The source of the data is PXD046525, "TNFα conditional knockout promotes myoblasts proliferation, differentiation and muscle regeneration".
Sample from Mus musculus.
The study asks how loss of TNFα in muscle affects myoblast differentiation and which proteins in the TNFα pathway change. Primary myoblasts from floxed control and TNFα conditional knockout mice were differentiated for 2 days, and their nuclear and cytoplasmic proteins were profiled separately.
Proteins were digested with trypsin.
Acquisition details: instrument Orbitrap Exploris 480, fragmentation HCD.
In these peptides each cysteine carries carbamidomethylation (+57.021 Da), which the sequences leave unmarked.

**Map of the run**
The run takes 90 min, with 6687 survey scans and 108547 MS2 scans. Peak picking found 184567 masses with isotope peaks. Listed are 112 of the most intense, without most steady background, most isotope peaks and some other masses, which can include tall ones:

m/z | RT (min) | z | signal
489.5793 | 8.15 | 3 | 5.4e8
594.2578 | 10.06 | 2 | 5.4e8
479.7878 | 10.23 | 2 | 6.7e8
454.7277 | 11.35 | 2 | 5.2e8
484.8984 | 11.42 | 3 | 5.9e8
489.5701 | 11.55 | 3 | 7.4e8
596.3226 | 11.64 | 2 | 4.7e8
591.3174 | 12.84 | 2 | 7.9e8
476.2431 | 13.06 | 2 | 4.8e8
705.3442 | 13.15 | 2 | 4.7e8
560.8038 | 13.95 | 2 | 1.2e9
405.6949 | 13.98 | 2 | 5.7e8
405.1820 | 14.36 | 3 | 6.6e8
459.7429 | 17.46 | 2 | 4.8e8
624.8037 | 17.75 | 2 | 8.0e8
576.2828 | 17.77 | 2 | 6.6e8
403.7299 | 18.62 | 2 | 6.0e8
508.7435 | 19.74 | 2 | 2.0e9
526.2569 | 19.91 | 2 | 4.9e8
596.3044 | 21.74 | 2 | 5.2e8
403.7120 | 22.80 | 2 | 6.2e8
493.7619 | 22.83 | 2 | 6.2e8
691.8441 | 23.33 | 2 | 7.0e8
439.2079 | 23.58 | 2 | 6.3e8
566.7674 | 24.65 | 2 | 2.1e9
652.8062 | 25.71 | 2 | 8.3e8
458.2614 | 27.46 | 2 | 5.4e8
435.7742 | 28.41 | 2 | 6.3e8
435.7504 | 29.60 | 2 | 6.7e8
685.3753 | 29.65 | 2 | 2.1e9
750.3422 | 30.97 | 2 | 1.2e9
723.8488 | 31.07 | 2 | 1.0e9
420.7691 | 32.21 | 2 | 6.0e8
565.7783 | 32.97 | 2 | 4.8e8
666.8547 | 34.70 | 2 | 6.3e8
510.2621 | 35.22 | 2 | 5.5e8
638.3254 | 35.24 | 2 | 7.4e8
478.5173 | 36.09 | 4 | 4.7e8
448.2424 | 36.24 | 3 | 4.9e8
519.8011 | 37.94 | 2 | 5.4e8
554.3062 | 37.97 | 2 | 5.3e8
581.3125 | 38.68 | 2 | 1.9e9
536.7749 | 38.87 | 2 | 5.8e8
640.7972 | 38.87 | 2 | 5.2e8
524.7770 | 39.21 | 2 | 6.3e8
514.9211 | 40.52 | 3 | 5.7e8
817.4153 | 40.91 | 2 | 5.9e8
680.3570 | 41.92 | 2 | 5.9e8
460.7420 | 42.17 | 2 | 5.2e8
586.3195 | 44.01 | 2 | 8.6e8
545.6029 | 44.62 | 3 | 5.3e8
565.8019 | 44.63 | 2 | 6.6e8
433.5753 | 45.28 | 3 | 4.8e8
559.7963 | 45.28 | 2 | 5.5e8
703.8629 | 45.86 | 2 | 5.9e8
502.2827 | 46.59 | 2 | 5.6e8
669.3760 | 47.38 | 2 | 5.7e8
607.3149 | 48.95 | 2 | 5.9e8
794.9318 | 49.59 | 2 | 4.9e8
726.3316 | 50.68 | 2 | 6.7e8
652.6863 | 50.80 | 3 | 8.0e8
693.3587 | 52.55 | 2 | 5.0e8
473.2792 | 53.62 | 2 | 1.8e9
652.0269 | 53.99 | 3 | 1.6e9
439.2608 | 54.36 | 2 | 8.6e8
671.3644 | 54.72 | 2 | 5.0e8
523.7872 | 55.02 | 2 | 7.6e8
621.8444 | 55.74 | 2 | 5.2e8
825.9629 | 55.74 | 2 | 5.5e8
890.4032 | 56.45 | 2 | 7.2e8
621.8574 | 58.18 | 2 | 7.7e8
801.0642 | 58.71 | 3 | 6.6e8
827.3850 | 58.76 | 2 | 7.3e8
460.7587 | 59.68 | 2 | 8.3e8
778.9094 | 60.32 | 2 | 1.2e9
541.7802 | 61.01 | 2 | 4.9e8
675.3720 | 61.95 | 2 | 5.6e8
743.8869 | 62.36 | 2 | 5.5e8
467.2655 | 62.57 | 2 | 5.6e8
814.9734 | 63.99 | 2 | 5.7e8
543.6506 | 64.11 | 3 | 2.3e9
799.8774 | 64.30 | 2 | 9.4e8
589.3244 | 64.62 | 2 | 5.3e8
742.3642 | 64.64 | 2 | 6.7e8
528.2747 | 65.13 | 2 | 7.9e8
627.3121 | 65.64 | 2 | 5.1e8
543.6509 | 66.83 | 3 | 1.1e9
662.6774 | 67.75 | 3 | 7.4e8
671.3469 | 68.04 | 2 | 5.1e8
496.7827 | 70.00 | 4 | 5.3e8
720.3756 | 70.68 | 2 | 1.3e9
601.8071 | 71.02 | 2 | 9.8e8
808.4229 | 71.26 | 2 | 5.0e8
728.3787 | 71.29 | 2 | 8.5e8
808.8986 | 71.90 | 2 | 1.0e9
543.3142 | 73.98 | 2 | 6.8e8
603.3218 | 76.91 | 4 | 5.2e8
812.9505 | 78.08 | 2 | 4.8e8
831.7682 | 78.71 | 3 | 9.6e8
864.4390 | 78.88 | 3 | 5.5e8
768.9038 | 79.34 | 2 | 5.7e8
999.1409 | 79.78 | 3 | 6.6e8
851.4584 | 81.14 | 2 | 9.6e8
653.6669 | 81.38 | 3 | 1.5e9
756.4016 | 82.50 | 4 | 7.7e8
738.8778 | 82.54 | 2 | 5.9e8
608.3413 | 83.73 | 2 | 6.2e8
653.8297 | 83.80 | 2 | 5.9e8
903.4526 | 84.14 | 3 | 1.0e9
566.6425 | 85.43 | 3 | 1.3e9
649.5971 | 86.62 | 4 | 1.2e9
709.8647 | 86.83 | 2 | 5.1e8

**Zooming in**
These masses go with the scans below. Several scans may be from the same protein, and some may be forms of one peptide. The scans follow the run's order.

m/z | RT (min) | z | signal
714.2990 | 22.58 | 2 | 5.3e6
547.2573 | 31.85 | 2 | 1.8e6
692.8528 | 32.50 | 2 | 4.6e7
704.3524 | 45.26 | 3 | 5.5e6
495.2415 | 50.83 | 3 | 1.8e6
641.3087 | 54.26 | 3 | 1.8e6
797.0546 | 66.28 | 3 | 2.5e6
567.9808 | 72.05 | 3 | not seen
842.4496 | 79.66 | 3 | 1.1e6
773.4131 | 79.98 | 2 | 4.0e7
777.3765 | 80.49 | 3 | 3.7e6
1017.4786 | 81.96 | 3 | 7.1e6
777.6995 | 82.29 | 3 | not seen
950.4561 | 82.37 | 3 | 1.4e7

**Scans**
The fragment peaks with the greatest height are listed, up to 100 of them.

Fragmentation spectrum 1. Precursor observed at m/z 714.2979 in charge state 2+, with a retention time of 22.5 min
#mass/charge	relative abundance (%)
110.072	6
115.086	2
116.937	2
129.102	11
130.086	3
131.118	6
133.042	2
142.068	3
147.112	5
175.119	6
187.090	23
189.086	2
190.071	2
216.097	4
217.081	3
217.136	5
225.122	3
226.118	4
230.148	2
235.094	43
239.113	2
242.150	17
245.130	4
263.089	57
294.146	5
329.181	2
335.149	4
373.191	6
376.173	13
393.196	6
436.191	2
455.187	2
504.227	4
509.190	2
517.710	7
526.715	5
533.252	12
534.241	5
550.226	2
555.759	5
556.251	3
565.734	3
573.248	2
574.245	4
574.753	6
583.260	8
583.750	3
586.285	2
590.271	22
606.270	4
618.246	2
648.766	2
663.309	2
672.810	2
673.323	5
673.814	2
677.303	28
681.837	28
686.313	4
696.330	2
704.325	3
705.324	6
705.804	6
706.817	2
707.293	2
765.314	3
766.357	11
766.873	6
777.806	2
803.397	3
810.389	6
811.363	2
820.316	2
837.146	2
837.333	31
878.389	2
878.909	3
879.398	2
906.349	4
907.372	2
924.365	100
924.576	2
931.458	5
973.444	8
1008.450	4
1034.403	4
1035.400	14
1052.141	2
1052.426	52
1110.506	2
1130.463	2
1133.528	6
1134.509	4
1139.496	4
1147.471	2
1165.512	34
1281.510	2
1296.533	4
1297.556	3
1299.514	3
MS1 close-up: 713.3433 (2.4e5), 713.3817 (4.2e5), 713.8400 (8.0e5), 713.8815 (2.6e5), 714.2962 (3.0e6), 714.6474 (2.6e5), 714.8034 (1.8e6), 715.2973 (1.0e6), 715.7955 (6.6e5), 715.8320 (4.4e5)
Match: MMLQSCSGPTCR 0.99
From: N-acetylglucosamine-6-sulfatase (Gns, Q8BFR4)
Annotated peaks: {"133.042": "immonium C(cam)", "175.119": "y1", "216.097": "int(QS)", "217.136": "int(ML-CO)", "235.094": "a2", "242.150": "int(LQ)", "245.130": "int(ML)", "263.089": "b2", "329.181": "int(LQS)", "335.149": "y2", "373.191": "int(MLQ)", "376.173": "b3", "436.191": "y3", "504.227": "b4", "517.710": "y9-H2O^2", "526.715": "y9^2", "533.252": "y4", "573.248": "b5-H2O", "574.753": "y10-NH3^2", "583.260": "y10^2", "590.271": "y5", "677.303": "y6", "820.316": "b7-H2O", "837.333": "y7", "906.349": "y8-H2O", "924.365": "y8", "1034.403": "y9-H2O", "1035.400": "y9-NH3", "1052.426": "y9", "1165.512": "y10", "1296.533": "y11"}

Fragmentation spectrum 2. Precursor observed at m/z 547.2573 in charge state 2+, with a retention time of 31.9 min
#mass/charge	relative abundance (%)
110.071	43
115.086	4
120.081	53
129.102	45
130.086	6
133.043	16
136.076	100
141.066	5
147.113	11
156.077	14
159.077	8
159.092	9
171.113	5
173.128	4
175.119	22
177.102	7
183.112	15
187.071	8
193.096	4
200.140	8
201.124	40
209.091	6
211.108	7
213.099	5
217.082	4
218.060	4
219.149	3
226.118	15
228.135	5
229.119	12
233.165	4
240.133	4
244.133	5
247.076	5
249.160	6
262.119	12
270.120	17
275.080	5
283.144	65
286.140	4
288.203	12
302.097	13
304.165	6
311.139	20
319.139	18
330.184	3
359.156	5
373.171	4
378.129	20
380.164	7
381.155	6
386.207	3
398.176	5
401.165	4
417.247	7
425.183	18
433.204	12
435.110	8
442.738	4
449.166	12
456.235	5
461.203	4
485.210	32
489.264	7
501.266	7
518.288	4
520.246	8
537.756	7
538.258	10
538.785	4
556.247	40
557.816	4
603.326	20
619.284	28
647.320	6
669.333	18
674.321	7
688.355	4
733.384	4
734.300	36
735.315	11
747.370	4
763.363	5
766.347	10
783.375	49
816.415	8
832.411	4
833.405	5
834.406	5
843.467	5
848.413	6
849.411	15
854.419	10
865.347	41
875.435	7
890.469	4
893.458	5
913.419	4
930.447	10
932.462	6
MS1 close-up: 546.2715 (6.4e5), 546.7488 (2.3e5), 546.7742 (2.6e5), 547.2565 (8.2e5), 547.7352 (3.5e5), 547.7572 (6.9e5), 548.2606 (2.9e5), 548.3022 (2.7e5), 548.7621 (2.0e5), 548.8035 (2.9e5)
Match: YFNLASQGGH 0.99
From: Protein sel-1 homolog 1 (Sel1l, Q9Z2G6)
Annotated peaks: {"110.071": "immonium H", "120.081": "immonium F", "136.076": "immonium Y", "141.066": "int(AS-H2O)", "156.077": "y1", "159.077": "int(AS)", "200.140": "int(NL-CO)", "213.099": "y2", "228.135": "int(NL)", "262.119": "int(FN)", "270.120": "y3", "283.144": "a2", "311.139": "b2", "381.155": "y4-NH3", "398.176": "y4", "425.183": "b3", "485.210": "y5", "556.247": "y6", "669.333": "y7", "766.347": "y8-NH3", "783.375": "y8", "913.419": "y9-NH3", "930.447": "y9"}

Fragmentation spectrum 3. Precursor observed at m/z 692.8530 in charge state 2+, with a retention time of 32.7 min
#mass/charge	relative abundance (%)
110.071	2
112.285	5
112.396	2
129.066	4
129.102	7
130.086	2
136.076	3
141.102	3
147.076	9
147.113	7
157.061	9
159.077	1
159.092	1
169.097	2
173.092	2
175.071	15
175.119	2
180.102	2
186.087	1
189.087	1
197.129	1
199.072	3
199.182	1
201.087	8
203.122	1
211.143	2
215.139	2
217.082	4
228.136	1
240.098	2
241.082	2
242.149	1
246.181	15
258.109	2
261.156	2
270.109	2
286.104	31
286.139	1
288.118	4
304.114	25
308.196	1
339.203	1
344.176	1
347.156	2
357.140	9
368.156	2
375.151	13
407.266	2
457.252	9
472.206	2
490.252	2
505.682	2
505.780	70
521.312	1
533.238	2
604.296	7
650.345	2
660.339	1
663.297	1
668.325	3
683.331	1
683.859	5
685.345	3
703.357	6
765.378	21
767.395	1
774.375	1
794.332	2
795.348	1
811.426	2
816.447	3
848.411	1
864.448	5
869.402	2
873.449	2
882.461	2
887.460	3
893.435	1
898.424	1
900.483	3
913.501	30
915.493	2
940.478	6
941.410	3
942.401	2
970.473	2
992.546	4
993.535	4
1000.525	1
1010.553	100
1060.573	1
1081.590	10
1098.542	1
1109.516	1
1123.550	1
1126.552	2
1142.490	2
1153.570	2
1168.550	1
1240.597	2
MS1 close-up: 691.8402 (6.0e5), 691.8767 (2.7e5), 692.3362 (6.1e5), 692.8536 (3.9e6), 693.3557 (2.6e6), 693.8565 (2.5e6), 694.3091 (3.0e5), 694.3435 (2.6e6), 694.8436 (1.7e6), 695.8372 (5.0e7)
Match: no confident match

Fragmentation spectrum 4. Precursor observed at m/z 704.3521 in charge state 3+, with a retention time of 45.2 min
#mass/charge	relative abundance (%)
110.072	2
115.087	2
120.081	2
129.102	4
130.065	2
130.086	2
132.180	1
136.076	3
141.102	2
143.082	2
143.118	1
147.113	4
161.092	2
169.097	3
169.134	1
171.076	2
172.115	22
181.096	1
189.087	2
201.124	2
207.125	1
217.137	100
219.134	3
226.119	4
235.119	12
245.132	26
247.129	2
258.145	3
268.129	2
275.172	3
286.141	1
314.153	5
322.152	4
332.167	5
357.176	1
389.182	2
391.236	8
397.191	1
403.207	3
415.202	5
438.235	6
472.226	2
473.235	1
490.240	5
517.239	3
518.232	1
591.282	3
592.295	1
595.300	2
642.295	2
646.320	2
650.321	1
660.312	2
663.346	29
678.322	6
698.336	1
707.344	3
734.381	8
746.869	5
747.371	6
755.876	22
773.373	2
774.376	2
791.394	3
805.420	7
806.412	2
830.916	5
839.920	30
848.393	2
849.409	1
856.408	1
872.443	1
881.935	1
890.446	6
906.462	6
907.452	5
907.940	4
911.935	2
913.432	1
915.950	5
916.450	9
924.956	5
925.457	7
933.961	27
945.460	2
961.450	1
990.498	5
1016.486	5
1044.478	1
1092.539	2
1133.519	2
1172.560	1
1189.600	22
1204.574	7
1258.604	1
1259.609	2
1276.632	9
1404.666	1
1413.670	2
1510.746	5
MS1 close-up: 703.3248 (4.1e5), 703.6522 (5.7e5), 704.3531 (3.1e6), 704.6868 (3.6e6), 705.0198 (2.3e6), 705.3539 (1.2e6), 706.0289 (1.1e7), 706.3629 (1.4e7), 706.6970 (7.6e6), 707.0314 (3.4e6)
Match: MISTPAPHSPWTAAPQYQK 0.99
From: N-acetylglucosamine-6-sulfatase (Gns, Q8BFR4)
Annotated peaks: {"110.072": "immonium H", "115.087": "int(AA-CO)", "129.102": "y1-H2O", "130.086": "y1-NH3", "136.076": "immonium Y", "141.102": "int(PA-CO)", "143.082": "int(AA)", "147.113": "y1", "161.092": "int(ST-CO)", "169.097": "int(PA)", "171.076": "int(ST-H2O)", "189.087": "int(ST)", "201.124": "int(IS)", "207.125": "int(PH-CO)", "217.137": "a2", "226.119": "int(PQ)", "235.119": "int(PH)", "245.132": "b2", "258.145": "y2-NH3", "268.129": "int(STP-H2O)", "275.172": "y2", "286.141": "int(STP)", "314.153": "b3-H2O", "322.152": "int(PHS)", "332.167": "b3", "357.176": "int(STPA)", "389.182": "int(PQY)", "403.207": "y7^2", "415.202": "b4-H2O", "438.235": "y3", "490.240": "int(PAPHS)", "517.239": "int(PQYQ)", "595.300": "y10^2", "646.320": "y5-NH3", "663.346": "y5", "707.344": "y12^2", "734.381": "y6", "746.869": "y13-H2O^2", "747.371": "y13-NH3^2", "755.876": "y13^2", "773.373": "b15^2", "791.394": "y14^2", "805.420": "y7", "830.916": "y15-H2O^2", "839.920": "y15^2", "881.935": "y16-NH3^2", "890.446": "y16^2", "906.462": "y8", "924.956": "y17-H2O^2", "925.457": "y17-NH3^2", "933.961": "y17^2", "990.498": "y18^2", "1092.539": "y9", "1172.560": "y10-NH3", "1189.600": "y10", "1258.604": "y11-H2O", "1259.609": "y11-NH3", "1276.632": "y11", "1510.746": "y13"}

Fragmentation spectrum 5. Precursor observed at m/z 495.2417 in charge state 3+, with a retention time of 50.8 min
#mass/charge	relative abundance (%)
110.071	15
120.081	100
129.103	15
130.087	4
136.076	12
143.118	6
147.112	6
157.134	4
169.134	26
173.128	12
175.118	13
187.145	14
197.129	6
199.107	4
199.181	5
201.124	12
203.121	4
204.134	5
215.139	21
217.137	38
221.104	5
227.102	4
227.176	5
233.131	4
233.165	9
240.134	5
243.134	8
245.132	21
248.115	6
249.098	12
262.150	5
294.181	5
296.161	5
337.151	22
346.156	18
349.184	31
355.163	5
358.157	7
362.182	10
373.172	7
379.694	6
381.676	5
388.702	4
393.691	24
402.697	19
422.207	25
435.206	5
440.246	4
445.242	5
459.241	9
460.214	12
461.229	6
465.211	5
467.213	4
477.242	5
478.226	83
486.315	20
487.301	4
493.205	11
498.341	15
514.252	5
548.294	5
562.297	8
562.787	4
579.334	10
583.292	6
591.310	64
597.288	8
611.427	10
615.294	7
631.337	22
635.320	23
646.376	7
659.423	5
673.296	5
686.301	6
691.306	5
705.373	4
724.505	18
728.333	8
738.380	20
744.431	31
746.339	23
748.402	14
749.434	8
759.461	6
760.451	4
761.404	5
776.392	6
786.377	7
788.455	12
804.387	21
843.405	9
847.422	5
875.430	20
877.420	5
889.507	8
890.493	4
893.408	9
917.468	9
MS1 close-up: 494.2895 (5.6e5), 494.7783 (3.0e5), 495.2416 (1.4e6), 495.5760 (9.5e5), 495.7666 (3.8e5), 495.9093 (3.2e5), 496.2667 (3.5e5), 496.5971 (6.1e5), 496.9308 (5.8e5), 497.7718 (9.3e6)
Match: EKDIEMFLESSR 0.99
From: Striatin-interacting protein 1 (Strip1, Q8C079)
Annotated peaks: {"120.081": "immonium F", "175.118": "y1", "240.134": "b2-H2O", "262.150": "y2", "296.161": "y5^2", "349.184": "y3", "355.163": "b3-H2O", "373.172": "b3", "460.214": "y4-H2O", "478.226": "y4", "591.310": "y5", "597.288": "b5-H2O", "615.294": "b5", "728.333": "b6-H2O", "738.380": "y6", "746.339": "b6", "893.408": "b7"}

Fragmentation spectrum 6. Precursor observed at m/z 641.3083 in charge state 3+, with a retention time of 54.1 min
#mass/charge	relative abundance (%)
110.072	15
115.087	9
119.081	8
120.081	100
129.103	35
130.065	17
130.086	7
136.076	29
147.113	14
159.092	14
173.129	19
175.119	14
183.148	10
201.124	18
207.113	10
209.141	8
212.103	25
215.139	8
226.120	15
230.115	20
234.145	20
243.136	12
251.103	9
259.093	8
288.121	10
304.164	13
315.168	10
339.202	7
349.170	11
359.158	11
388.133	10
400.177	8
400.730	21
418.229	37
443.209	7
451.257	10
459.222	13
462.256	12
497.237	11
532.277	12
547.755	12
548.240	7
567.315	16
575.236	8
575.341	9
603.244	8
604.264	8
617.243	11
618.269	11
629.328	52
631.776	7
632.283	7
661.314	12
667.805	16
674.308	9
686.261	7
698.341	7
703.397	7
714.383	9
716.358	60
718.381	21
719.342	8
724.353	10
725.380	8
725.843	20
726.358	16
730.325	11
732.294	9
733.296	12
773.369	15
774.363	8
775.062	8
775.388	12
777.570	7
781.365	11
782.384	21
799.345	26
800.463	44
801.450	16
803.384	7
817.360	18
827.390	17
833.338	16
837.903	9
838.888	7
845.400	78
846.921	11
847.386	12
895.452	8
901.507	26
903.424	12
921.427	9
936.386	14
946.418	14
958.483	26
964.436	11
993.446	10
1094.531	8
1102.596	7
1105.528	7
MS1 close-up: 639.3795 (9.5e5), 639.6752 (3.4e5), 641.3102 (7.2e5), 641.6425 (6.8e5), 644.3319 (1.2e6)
Match: TQEEEISFLESPNPSSK 0.99
From: Protein sel-1 homolog 1 (Sel1l, Q9Z2G6)
Annotated peaks: {"120.081": "immonium F", "129.103": "y1-H2O", "130.086": "y1-NH3", "147.113": "y1", "173.129": "int(IS-CO)", "201.124": "int(IS)", "212.103": "b2-H2O", "215.139": "int(EI-CO)", "230.115": "b2", "234.145": "y2", "243.136": "int(EI)", "259.093": "int(EE)", "315.168": "y6^2", "359.158": "b3", "388.133": "int(EEE)", "418.229": "y4", "532.277": "y5", "617.243": "b5", "629.328": "y6", "698.341": "y7-H2O", "716.358": "y7", "730.325": "b6", "773.369": "y14-H2O^2", "782.384": "y14^2", "799.345": "b7-H2O", "817.360": "b7", "827.390": "y8-H2O", "837.903": "y15-H2O^2", "845.400": "y8", "946.418": "b8-H2O", "958.483": "y9", "964.436": "b8"}

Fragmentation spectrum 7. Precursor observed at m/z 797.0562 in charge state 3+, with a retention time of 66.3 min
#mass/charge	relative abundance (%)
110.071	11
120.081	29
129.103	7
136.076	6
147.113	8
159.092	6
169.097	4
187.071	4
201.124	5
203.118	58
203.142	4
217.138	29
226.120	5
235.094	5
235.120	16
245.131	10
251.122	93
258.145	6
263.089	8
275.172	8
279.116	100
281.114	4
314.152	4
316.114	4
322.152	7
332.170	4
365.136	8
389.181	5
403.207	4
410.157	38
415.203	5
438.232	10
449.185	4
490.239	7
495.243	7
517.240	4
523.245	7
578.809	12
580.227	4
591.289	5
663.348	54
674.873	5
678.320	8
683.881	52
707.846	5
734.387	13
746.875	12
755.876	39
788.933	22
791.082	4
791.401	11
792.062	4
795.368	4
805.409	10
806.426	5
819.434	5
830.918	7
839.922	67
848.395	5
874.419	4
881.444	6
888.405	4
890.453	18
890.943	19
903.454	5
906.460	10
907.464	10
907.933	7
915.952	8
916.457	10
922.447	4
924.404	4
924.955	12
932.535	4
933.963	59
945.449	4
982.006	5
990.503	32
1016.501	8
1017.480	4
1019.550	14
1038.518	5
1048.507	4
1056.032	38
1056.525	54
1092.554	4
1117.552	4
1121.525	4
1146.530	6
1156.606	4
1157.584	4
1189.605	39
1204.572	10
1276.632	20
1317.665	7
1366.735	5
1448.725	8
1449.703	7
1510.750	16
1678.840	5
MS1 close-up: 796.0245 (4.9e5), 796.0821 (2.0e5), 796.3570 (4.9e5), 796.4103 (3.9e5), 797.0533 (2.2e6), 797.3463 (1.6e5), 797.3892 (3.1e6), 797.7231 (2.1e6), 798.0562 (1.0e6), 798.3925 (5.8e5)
Compared with scan 4, this peptide measures about 278.11 Da heavier. Recurring here: that scan's y11, y13, y13^2, y14^2, y15^2, y16^2, y17^2 and y18^2. Shifted by that mass: that scan's b2 to 523.245 (b4 here).
Match: FMMISTPAPHSPWTAAPQYQK 0.99
From: N-acetylglucosamine-6-sulfatase (Gns, Q8BFR4)
Annotated peaks: {"110.071": "immonium H", "120.081": "immonium F", "129.103": "y1-H2O", "136.076": "immonium Y", "147.113": "y1", "159.092": "immonium W", "169.097": "int(PA)", "201.124": "int(IS)", "217.138": "int(MI-CO)", "226.120": "int(PQ)", "235.094": "int(MM-CO)", "235.120": "int(PH)", "245.131": "int(MI)", "251.122": "a2", "258.145": "y2-NH3", "263.089": "int(MM)", "275.172": "y2", "279.116": "b2", "322.152": "int(PHS)", "389.181": "int(PQY)", "403.207": "int(PAPH)", "410.157": "b3", "438.232": "y3", "490.239": "int(PAPHS)", "495.243": "a4", "517.240": "int(PQYQ)", "523.245": "b4", "663.348": "y5", "734.387": "y6", "746.875": "y13-H2O^2", "755.876": "y13^2", "791.401": "y14^2", "805.409": "y7", "830.918": "y15-H2O^2", "839.922": "y15^2", "881.444": "y16-H2O^2", "890.453": "y16^2", "906.460": "y8", "907.464": "y8 13C", "924.955": "y17-H2O^2", "933.963": "y17^2", "982.006": "y18-NH3^2", "990.503": "y18^2", "1056.032": "y19^2", "1056.525": "y19^2 13C", "1092.554": "y9", "1189.605": "y10", "1276.632": "y11", "1510.750": "y13", "1678.840": "y15"}

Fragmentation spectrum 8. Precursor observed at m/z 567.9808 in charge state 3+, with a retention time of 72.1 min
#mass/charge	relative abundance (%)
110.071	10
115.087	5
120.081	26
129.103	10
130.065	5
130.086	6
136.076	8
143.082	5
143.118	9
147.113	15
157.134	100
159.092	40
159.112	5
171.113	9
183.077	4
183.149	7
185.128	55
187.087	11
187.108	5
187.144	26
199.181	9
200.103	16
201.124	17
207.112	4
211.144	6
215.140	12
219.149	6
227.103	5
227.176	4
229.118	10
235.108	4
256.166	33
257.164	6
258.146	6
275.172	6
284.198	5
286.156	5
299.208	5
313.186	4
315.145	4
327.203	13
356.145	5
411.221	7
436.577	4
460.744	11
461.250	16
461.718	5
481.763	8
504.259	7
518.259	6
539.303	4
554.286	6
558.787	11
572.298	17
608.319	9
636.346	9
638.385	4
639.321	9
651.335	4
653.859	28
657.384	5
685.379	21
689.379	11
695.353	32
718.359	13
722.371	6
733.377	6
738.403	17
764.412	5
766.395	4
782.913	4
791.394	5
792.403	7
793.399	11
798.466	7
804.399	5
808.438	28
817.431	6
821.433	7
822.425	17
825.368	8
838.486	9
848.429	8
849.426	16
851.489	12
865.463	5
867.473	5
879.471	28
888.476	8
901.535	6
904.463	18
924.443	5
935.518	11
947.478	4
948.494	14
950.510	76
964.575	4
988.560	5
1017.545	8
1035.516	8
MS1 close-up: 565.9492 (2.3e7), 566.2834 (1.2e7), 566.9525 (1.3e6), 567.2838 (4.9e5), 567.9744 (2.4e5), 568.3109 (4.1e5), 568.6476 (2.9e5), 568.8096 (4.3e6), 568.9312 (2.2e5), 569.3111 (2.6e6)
Match: RWQTLLSVDDLVEK 0.90
From: N-acetylglucosamine-6-sulfatase (Gns, Q8BFR4)
Annotated peaks: {"129.103": "y1-H2O", "130.086": "y1-NH3", "147.113": "y1", "159.092": "immonium W", "258.146": "y2-H2O", "554.286": "b4-H2O", "572.298": "b4", "657.384": "a5", "685.379": "b5", "718.359": "y6", "764.412": "y13-H2O^2", "798.466": "b6", "817.431": "y7", "867.473": "b7-H2O", "904.463": "y8", "1017.545": "y9"}
Apparently also in the isolation window: GIILVYDITK, charge 2, m/z 567.84; its peaks: b2 171.113, b3 284.198, y6 738.403, y7 851.489, y8 964.575

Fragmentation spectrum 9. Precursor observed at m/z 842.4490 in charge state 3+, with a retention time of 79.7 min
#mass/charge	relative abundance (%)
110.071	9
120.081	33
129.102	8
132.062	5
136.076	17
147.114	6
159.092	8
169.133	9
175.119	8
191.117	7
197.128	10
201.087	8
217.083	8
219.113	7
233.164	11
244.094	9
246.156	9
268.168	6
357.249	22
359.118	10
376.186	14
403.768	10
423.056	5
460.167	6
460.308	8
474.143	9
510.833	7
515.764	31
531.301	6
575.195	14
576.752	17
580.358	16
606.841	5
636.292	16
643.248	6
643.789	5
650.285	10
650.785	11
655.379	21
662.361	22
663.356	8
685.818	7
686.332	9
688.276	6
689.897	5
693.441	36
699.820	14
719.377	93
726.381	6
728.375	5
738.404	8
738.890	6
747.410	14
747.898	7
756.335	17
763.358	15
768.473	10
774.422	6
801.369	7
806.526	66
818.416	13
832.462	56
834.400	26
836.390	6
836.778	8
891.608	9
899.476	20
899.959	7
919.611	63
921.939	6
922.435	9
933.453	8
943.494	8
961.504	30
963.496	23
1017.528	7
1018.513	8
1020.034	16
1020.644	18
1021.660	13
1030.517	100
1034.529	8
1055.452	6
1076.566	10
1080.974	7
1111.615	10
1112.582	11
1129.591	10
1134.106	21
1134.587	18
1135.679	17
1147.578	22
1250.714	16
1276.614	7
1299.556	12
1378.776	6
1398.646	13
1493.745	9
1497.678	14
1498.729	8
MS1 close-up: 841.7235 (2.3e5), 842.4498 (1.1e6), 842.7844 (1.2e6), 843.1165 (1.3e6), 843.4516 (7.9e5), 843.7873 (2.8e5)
Match: RPNVLLLLTDDQDAELGGM[Oxidation]TPLK 0.99
From: N-acetylglucosamine-6-sulfatase (Gns, Q8BFR4)
Annotated peaks: {"129.102": "y1-H2O", "147.114": "y1", "357.249": "y3", "359.118": "int(DDQ)", "403.768": "b7^2", "460.167": "int(TDDQ)", "460.308": "b8^2", "510.833": "b9^2", "580.358": "b5", "655.379": "y7-CH4SO", "662.361": "y6", "689.897": "b12^2", "693.441": "b6", "719.377": "y7", "738.404": "b13-H2O^2", "738.890": "b13-NH3^2", "747.410": "b13^2", "774.422": "b14-NH3^2", "806.526": "b7", "832.462": "y8", "836.778": "precursor-NH3^3", "919.611": "b8", "943.494": "y9-H2O", "961.504": "y9", "1020.644": "b9", "1034.529": "b19^2", "1135.679": "b10", "1147.578": "y11", "1250.714": "b11", "1378.776": "b12"}
Apparently also in the isolation window: FNDEHIPDSPFVVPVASLSDDAR, charge 3, m/z 843.08; its peaks: y1 175.119, y2 246.156, b5 643.248, b6 756.335, y7 763.358, y8 834.400, y10 1030.517, b9 1055.452, y11 1129.591, b12 1398.646

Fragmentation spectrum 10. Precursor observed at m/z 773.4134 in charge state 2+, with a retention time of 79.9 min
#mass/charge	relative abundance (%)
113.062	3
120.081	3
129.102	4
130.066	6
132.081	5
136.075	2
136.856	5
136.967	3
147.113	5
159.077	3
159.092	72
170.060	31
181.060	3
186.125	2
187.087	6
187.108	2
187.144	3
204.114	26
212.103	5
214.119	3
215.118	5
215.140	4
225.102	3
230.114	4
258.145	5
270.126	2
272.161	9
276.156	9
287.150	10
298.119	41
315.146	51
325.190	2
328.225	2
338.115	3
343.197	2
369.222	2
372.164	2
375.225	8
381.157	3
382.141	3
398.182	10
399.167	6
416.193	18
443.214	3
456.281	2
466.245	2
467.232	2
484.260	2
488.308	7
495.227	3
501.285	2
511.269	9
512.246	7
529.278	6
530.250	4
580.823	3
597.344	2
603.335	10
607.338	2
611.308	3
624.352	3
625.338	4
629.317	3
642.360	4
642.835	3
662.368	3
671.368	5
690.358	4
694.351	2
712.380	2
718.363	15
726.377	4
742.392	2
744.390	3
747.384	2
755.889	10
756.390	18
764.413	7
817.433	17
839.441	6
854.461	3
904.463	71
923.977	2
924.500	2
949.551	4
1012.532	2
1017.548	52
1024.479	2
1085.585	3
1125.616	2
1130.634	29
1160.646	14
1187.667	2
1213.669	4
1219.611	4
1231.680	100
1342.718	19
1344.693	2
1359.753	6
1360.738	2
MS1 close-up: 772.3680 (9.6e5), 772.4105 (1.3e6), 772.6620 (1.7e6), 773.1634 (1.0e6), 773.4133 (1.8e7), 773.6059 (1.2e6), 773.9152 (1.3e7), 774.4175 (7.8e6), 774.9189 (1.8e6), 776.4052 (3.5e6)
Against scan 8, this peptide measures about 156.11 Da lighter. Shared peaks include scan 8's y1, y6, y7, y8 and y9. Shifted by that mass: scan 8's b4 to 416.193 (b3 here), b5 to 529.278 (b4 here), b6 to 642.360 (b5 here).
Match: WQTLLSVDDLVEK 0.99
From: N-acetylglucosamine-6-sulfatase (Gns, Q8BFR4)
Annotated peaks: {"129.102": "y1-H2O", "147.113": "y1", "159.092": "immonium W", "187.108": "int(SV)", "187.144": "int(TL-CO)", "212.103": "int(QT-H2O)", "215.140": "int(TL)", "230.114": "int(QT)", "258.145": "y2-H2O", "276.156": "y2", "287.150": "a2", "298.119": "b2-NH3", "315.146": "b2", "325.190": "int(QTL-H2O)", "328.225": "int(TLL)", "343.197": "int(QTL)", "375.225": "y3", "398.182": "b3-H2O", "399.167": "b3-NH3", "416.193": "b3", "443.214": "int(VDDL)", "456.281": "int(QTLL)", "488.308": "y4", "501.285": "a4", "511.269": "b4-H2O", "512.246": "b4-NH3", "529.278": "b4", "603.335": "y5", "607.338": "y11-H2O^2", "624.352": "b5-H2O", "625.338": "b5-NH3", "642.360": "b5", "671.368": "y12-H2O^2", "718.363": "y6", "764.413": "precursor-H2O^2", "817.433": "y7", "904.463": "y8", "1017.548": "y9", "1130.634": "y10", "1213.669": "y11-H2O", "1231.680": "y11", "1342.718": "y12-NH3"}

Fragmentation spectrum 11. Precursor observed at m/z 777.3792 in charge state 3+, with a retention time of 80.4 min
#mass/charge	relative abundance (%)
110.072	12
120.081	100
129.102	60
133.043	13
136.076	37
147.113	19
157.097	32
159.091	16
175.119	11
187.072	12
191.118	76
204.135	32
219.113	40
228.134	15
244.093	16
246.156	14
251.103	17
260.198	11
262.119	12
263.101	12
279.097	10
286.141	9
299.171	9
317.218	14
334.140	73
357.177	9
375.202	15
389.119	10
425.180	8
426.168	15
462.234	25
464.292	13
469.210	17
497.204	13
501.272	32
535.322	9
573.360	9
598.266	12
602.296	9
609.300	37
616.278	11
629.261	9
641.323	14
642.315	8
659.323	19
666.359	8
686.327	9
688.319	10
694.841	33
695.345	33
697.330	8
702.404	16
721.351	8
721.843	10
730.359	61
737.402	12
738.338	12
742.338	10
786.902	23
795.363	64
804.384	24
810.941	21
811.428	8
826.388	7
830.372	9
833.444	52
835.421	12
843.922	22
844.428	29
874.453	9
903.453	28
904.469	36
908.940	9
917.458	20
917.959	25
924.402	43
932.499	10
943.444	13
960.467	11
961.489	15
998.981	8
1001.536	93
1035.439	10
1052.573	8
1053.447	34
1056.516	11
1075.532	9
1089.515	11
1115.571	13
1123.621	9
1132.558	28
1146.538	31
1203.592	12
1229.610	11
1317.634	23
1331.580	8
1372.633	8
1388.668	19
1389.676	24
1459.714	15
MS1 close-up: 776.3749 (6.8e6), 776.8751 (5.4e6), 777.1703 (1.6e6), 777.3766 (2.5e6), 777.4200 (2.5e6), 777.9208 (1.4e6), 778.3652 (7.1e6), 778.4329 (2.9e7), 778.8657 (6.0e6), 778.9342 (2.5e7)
Match: AFDYFNLAANAGNSHAMAFLGK 0.90
From: Protein sel-1 homolog 1 (Sel1l, Q9Z2G6)
Annotated peaks: {"110.072": "immonium H", "120.081": "immonium F", "129.102": "y1-H2O", "136.076": "immonium Y", "147.113": "y1", "191.118": "a2", "204.135": "y2", "219.113": "b2", "228.134": "int(NL)", "251.103": "int(DY-CO)", "262.119": "int(FN)", "263.101": "int(FD)", "279.097": "int(DY)", "299.171": "int(NLA)", "317.218": "y3", "334.140": "b3", "425.180": "int(YFN)", "426.168": "int(FDY)", "464.292": "y4", "469.210": "a4", "497.204": "b4", "535.322": "y5", "602.296": "y12^2", "659.323": "y13^2", "666.359": "y6", "686.327": "y14-NH3^2", "694.841": "y14^2", "695.345": "y14^2 13C", "721.351": "y15-H2O^2", "721.843": "y15-NH3^2", "730.359": "y15^2", "737.402": "y7", "786.902": "y16^2", "835.421": "y17-NH3^2", "843.922": "y17^2", "844.428": "y17^2 13C", "874.453": "y8", "908.940": "y18-NH3^2", "917.458": "y18^2", "917.959": "y18^2 13C", "961.489": "y9", "998.981": "y19^2", "1056.516": "y20^2", "1075.532": "y10", "1132.558": "y11", "1203.592": "y12", "1317.634": "y13", "1388.668": "y14", "1389.676": "y14 13C", "1459.714": "y15"}
Apparently also in the isolation window: AFVHWYVGEGMEEGEFSEAR, charge 3, m/z 777.34; its peaks: y1 175.119, y2 246.156, y3 375.202, y4 462.234, y5 609.300, b5 641.323, y6 738.338, y7 795.363, b6 804.384, b7 903.453, y8 924.402, b8 960.467, y9 1053.447, b9 1089.515, b10 1146.538

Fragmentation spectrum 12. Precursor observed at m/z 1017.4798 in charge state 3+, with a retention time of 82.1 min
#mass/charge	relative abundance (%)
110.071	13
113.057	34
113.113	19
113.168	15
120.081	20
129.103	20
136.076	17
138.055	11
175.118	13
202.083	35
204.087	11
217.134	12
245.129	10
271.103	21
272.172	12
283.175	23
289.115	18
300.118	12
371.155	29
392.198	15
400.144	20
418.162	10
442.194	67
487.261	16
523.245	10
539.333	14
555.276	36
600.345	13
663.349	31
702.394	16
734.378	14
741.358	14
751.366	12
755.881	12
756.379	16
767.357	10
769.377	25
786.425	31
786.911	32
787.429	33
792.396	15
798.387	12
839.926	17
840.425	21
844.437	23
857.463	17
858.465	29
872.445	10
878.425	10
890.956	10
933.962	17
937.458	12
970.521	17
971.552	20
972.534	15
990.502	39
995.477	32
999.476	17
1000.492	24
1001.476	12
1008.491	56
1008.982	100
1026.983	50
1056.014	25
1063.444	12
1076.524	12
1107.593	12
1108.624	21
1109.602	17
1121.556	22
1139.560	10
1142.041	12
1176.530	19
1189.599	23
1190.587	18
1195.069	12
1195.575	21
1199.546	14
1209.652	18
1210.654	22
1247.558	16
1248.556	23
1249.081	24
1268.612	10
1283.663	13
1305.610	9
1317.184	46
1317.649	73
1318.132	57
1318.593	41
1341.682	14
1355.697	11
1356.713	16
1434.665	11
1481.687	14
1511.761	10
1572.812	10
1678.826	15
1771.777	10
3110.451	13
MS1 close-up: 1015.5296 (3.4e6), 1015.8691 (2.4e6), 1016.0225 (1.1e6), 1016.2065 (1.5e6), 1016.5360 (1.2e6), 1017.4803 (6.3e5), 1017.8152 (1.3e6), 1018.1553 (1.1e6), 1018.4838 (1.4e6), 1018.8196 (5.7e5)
Compared with scan 7, this peptide measures about 661.27 Da heavier. Shared peaks include that scan's y6, y10, y13^2, y15, y15^2, y17^2, y18^2 and y19^2.
Match: SNSEPFFMMISTPAPHSPWTAAPQYQK 0.99
From: N-acetylglucosamine-6-sulfatase (Gns, Q8BFR4)
Annotated peaks: {"110.071": "immonium H", "120.081": "immonium F", "129.103": "y1-H2O", "136.076": "immonium Y", "202.083": "b2", "271.103": "b3-H2O", "289.115": "b3", "400.144": "b4-H2O", "418.162": "b4", "663.349": "y5", "734.378": "y6", "755.881": "y13^2", "756.379": "y13^2 13C", "839.926": "y15^2", "840.425": "y15^2 13C", "933.962": "y17^2", "990.502": "y18^2", "1056.014": "y19^2", "1121.556": "y20^2", "1189.599": "y10", "1195.069": "y21^2", "1195.575": "y21^2 13C", "1268.612": "y22^2", "1678.826": "y15"}

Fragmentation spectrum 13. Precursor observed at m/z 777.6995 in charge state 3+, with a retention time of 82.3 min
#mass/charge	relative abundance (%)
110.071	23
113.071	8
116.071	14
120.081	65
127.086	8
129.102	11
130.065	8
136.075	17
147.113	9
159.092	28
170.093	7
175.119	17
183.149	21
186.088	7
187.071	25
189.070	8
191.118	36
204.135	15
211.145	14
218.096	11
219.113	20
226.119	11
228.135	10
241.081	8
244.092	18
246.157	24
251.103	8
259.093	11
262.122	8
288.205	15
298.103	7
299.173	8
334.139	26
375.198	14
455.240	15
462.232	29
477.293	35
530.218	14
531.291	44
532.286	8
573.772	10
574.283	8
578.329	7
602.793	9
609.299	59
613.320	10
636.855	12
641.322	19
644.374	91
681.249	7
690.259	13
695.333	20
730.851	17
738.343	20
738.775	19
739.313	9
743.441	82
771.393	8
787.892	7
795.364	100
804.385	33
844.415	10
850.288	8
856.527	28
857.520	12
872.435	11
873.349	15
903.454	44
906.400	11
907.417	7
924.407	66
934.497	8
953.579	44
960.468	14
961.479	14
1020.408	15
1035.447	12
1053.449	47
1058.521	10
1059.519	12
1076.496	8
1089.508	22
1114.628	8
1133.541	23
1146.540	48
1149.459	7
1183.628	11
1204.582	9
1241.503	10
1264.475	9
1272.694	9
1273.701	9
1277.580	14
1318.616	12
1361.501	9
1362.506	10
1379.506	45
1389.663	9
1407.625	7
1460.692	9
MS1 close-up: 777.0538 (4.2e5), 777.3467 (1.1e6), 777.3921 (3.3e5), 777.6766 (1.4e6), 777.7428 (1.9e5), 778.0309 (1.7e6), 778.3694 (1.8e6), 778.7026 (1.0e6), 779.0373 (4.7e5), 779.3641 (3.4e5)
Compared with scan 11, this peptide measures about 0.96 Da heavier. Shared peaks include scan 11's b2, b3, y1 and y2. Moved by the same mass, divided by the ion's charge: that scan's y11 to 1133.541, y13 to 1318.616, y14^2 to 695.333, y15 to 1460.692, y15^2 to 730.851.
Match: AFDYFNLAANAGN[Deamidated]SHAMAFLGK 0.95
From: Protein sel-1 homolog 1 (Sel1l, Q9Z2G6)
Annotated peaks: {"110.071": "immonium H", "120.081": "immonium F", "129.102": "y1-H2O", "136.075": "immonium Y", "147.113": "y1", "191.118": "a2", "204.135": "y2", "219.113": "b2", "244.092": "int(AGN[Deamidated])", "299.173": "int(NLA)", "334.139": "b3", "602.793": "y12^2", "695.333": "y14^2", "730.851": "y15^2", "844.415": "y17^2", "1058.521": "y10-H2O", "1059.519": "y10-H2O 13C", "1133.541": "y11", "1204.582": "y12", "1318.616": "y13", "1389.663": "y14", "1460.692": "y15"}

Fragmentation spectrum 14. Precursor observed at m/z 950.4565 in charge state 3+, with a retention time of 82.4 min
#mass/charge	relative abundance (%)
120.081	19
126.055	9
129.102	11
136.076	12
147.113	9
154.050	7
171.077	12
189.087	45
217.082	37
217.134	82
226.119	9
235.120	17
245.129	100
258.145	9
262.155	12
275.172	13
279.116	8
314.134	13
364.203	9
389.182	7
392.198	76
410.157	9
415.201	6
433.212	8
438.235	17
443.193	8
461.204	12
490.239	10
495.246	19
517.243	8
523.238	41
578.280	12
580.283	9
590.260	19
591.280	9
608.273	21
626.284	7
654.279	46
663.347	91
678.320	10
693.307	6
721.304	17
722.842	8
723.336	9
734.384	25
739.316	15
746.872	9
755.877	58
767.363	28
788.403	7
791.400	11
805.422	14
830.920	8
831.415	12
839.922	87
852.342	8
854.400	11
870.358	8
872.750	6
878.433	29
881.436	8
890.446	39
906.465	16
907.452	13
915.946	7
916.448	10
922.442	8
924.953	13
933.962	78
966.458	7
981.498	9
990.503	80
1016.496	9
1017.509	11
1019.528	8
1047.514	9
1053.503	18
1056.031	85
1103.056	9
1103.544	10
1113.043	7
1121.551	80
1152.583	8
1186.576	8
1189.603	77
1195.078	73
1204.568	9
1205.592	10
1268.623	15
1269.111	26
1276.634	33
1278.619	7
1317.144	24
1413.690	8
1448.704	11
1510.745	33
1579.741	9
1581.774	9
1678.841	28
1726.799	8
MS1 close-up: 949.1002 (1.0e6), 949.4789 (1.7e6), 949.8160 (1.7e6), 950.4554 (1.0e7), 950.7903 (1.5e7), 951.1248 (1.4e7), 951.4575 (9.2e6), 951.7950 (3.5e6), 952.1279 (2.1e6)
Compared with scan 12, the neutral mass is about 201.07 Da lighter. Shared peaks include that scan's y15, y15^2, y17^2, y18^2, y19^2, y20^2, y21^2 and y22^2.
Match: SEPFFMMISTPAPHSPWTAAPQYQK 0.99
From: N-acetylglucosamine-6-sulfatase (Gns, Q8BFR4)
Annotated peaks: {"120.081": "immonium F", "129.102": "y1-H2O", "136.076": "immonium Y", "147.113": "y1", "189.087": "a2", "217.082": "b2", "217.134": "int(PF-CO)", "226.119": "int(PQ)", "235.120": "int(PH)", "245.129": "int(PF)", "258.145": "y2-NH3", "275.172": "y2", "279.116": "int(FM)", "314.134": "b3", "389.182": "int(PQY)", "392.198": "int(PFF)", "410.157": "int(FMM)", "433.212": "a4", "438.235": "y3", "443.193": "b4-H2O", "461.204": "b4", "490.239": "int(PAPHS)", "517.243": "int(PQYQ)", "523.238": "int(PFFM)", "590.260": "b5-H2O", "608.273": "b5", "654.279": "int(PFFMM)", "663.347": "y5", "721.304": "b6-H2O", "734.384": "y6", "739.316": "b6", "746.872": "y13-H2O^2", "755.877": "y13^2", "767.363": "int(PFFMMI)", "788.403": "y7-NH3", "791.400": "y14^2", "805.422": "y7", "830.920": "y15-H2O^2", "831.415": "y15-NH3^2", "839.922": "y15^2", "852.342": "b7-H2O", "870.358": "b7", "878.433": "y23^3", "881.436": "y16-H2O^2", "890.446": "y16^2", "906.465": "y8", "924.953": "y17-H2O^2", "933.962": "y17^2", "981.498": "y18-H2O^2", "990.503": "y18^2", "1047.514": "y19-NH3^2", "1056.031": "y19^2", "1121.551": "y20^2", "1186.576": "y21-NH3^2", "1189.603": "y10", "1195.078": "y21^2", "1268.623": "y22^2", "1276.634": "y11", "1317.144": "y23^2", "1413.690": "y12", "1510.745": "y13", "1581.774": "y14", "1678.841": "y15"}

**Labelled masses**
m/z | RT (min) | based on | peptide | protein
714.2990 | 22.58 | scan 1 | MMLQSCSGPTCR | Gns
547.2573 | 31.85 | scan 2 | YFNLASQGGH | Sel1l
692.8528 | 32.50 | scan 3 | not assigned | -
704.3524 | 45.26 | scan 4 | MISTPAPHSPWTAAPQYQK | Gns
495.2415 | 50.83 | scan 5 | EKDIEMFLESSR | Strip1
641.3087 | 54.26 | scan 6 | TQEEEISFLESPNPSSK | Sel1l
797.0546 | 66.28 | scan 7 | FMMISTPAPHSPWTAAPQYQK | Gns
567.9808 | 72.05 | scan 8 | RWQTLLSVDDLVEK | Gns
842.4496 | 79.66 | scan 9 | RPNVLLLLTDDQDAELGGM[Oxidation]TPLK | Gns
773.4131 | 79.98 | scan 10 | WQTLLSVDDLVEK | Gns
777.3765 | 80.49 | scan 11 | AFDYFNLAANAGNSHAMAFLGK | Sel1l
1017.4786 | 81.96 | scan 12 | SNSEPFFMMISTPAPHSPWTAAPQYQK | Gns
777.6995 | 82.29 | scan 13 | AFDYFNLAANAGN[Deamidated]SHAMAFLGK | Sel1l
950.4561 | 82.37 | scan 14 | SEPFFMMISTPAPHSPWTAAPQYQK | Gns

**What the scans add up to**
- Scans 1, 4, 7, 8, 9, 10, 12 and 14: 8 peptides of N-acetylglucosamine-6-sulfatase (Gns, Q8BFR4). These scans cover residues 38-60, 212-238, 284-297 and 500-511 of its 544 residues.
- Scans 2, 6, 11 and 13: 3 peptides of Protein sel-1 homolog 1 (Sel1l, Q9Z2G6). These scans cover residues 82-98, 393-414 and 505-514 of its 790 residues.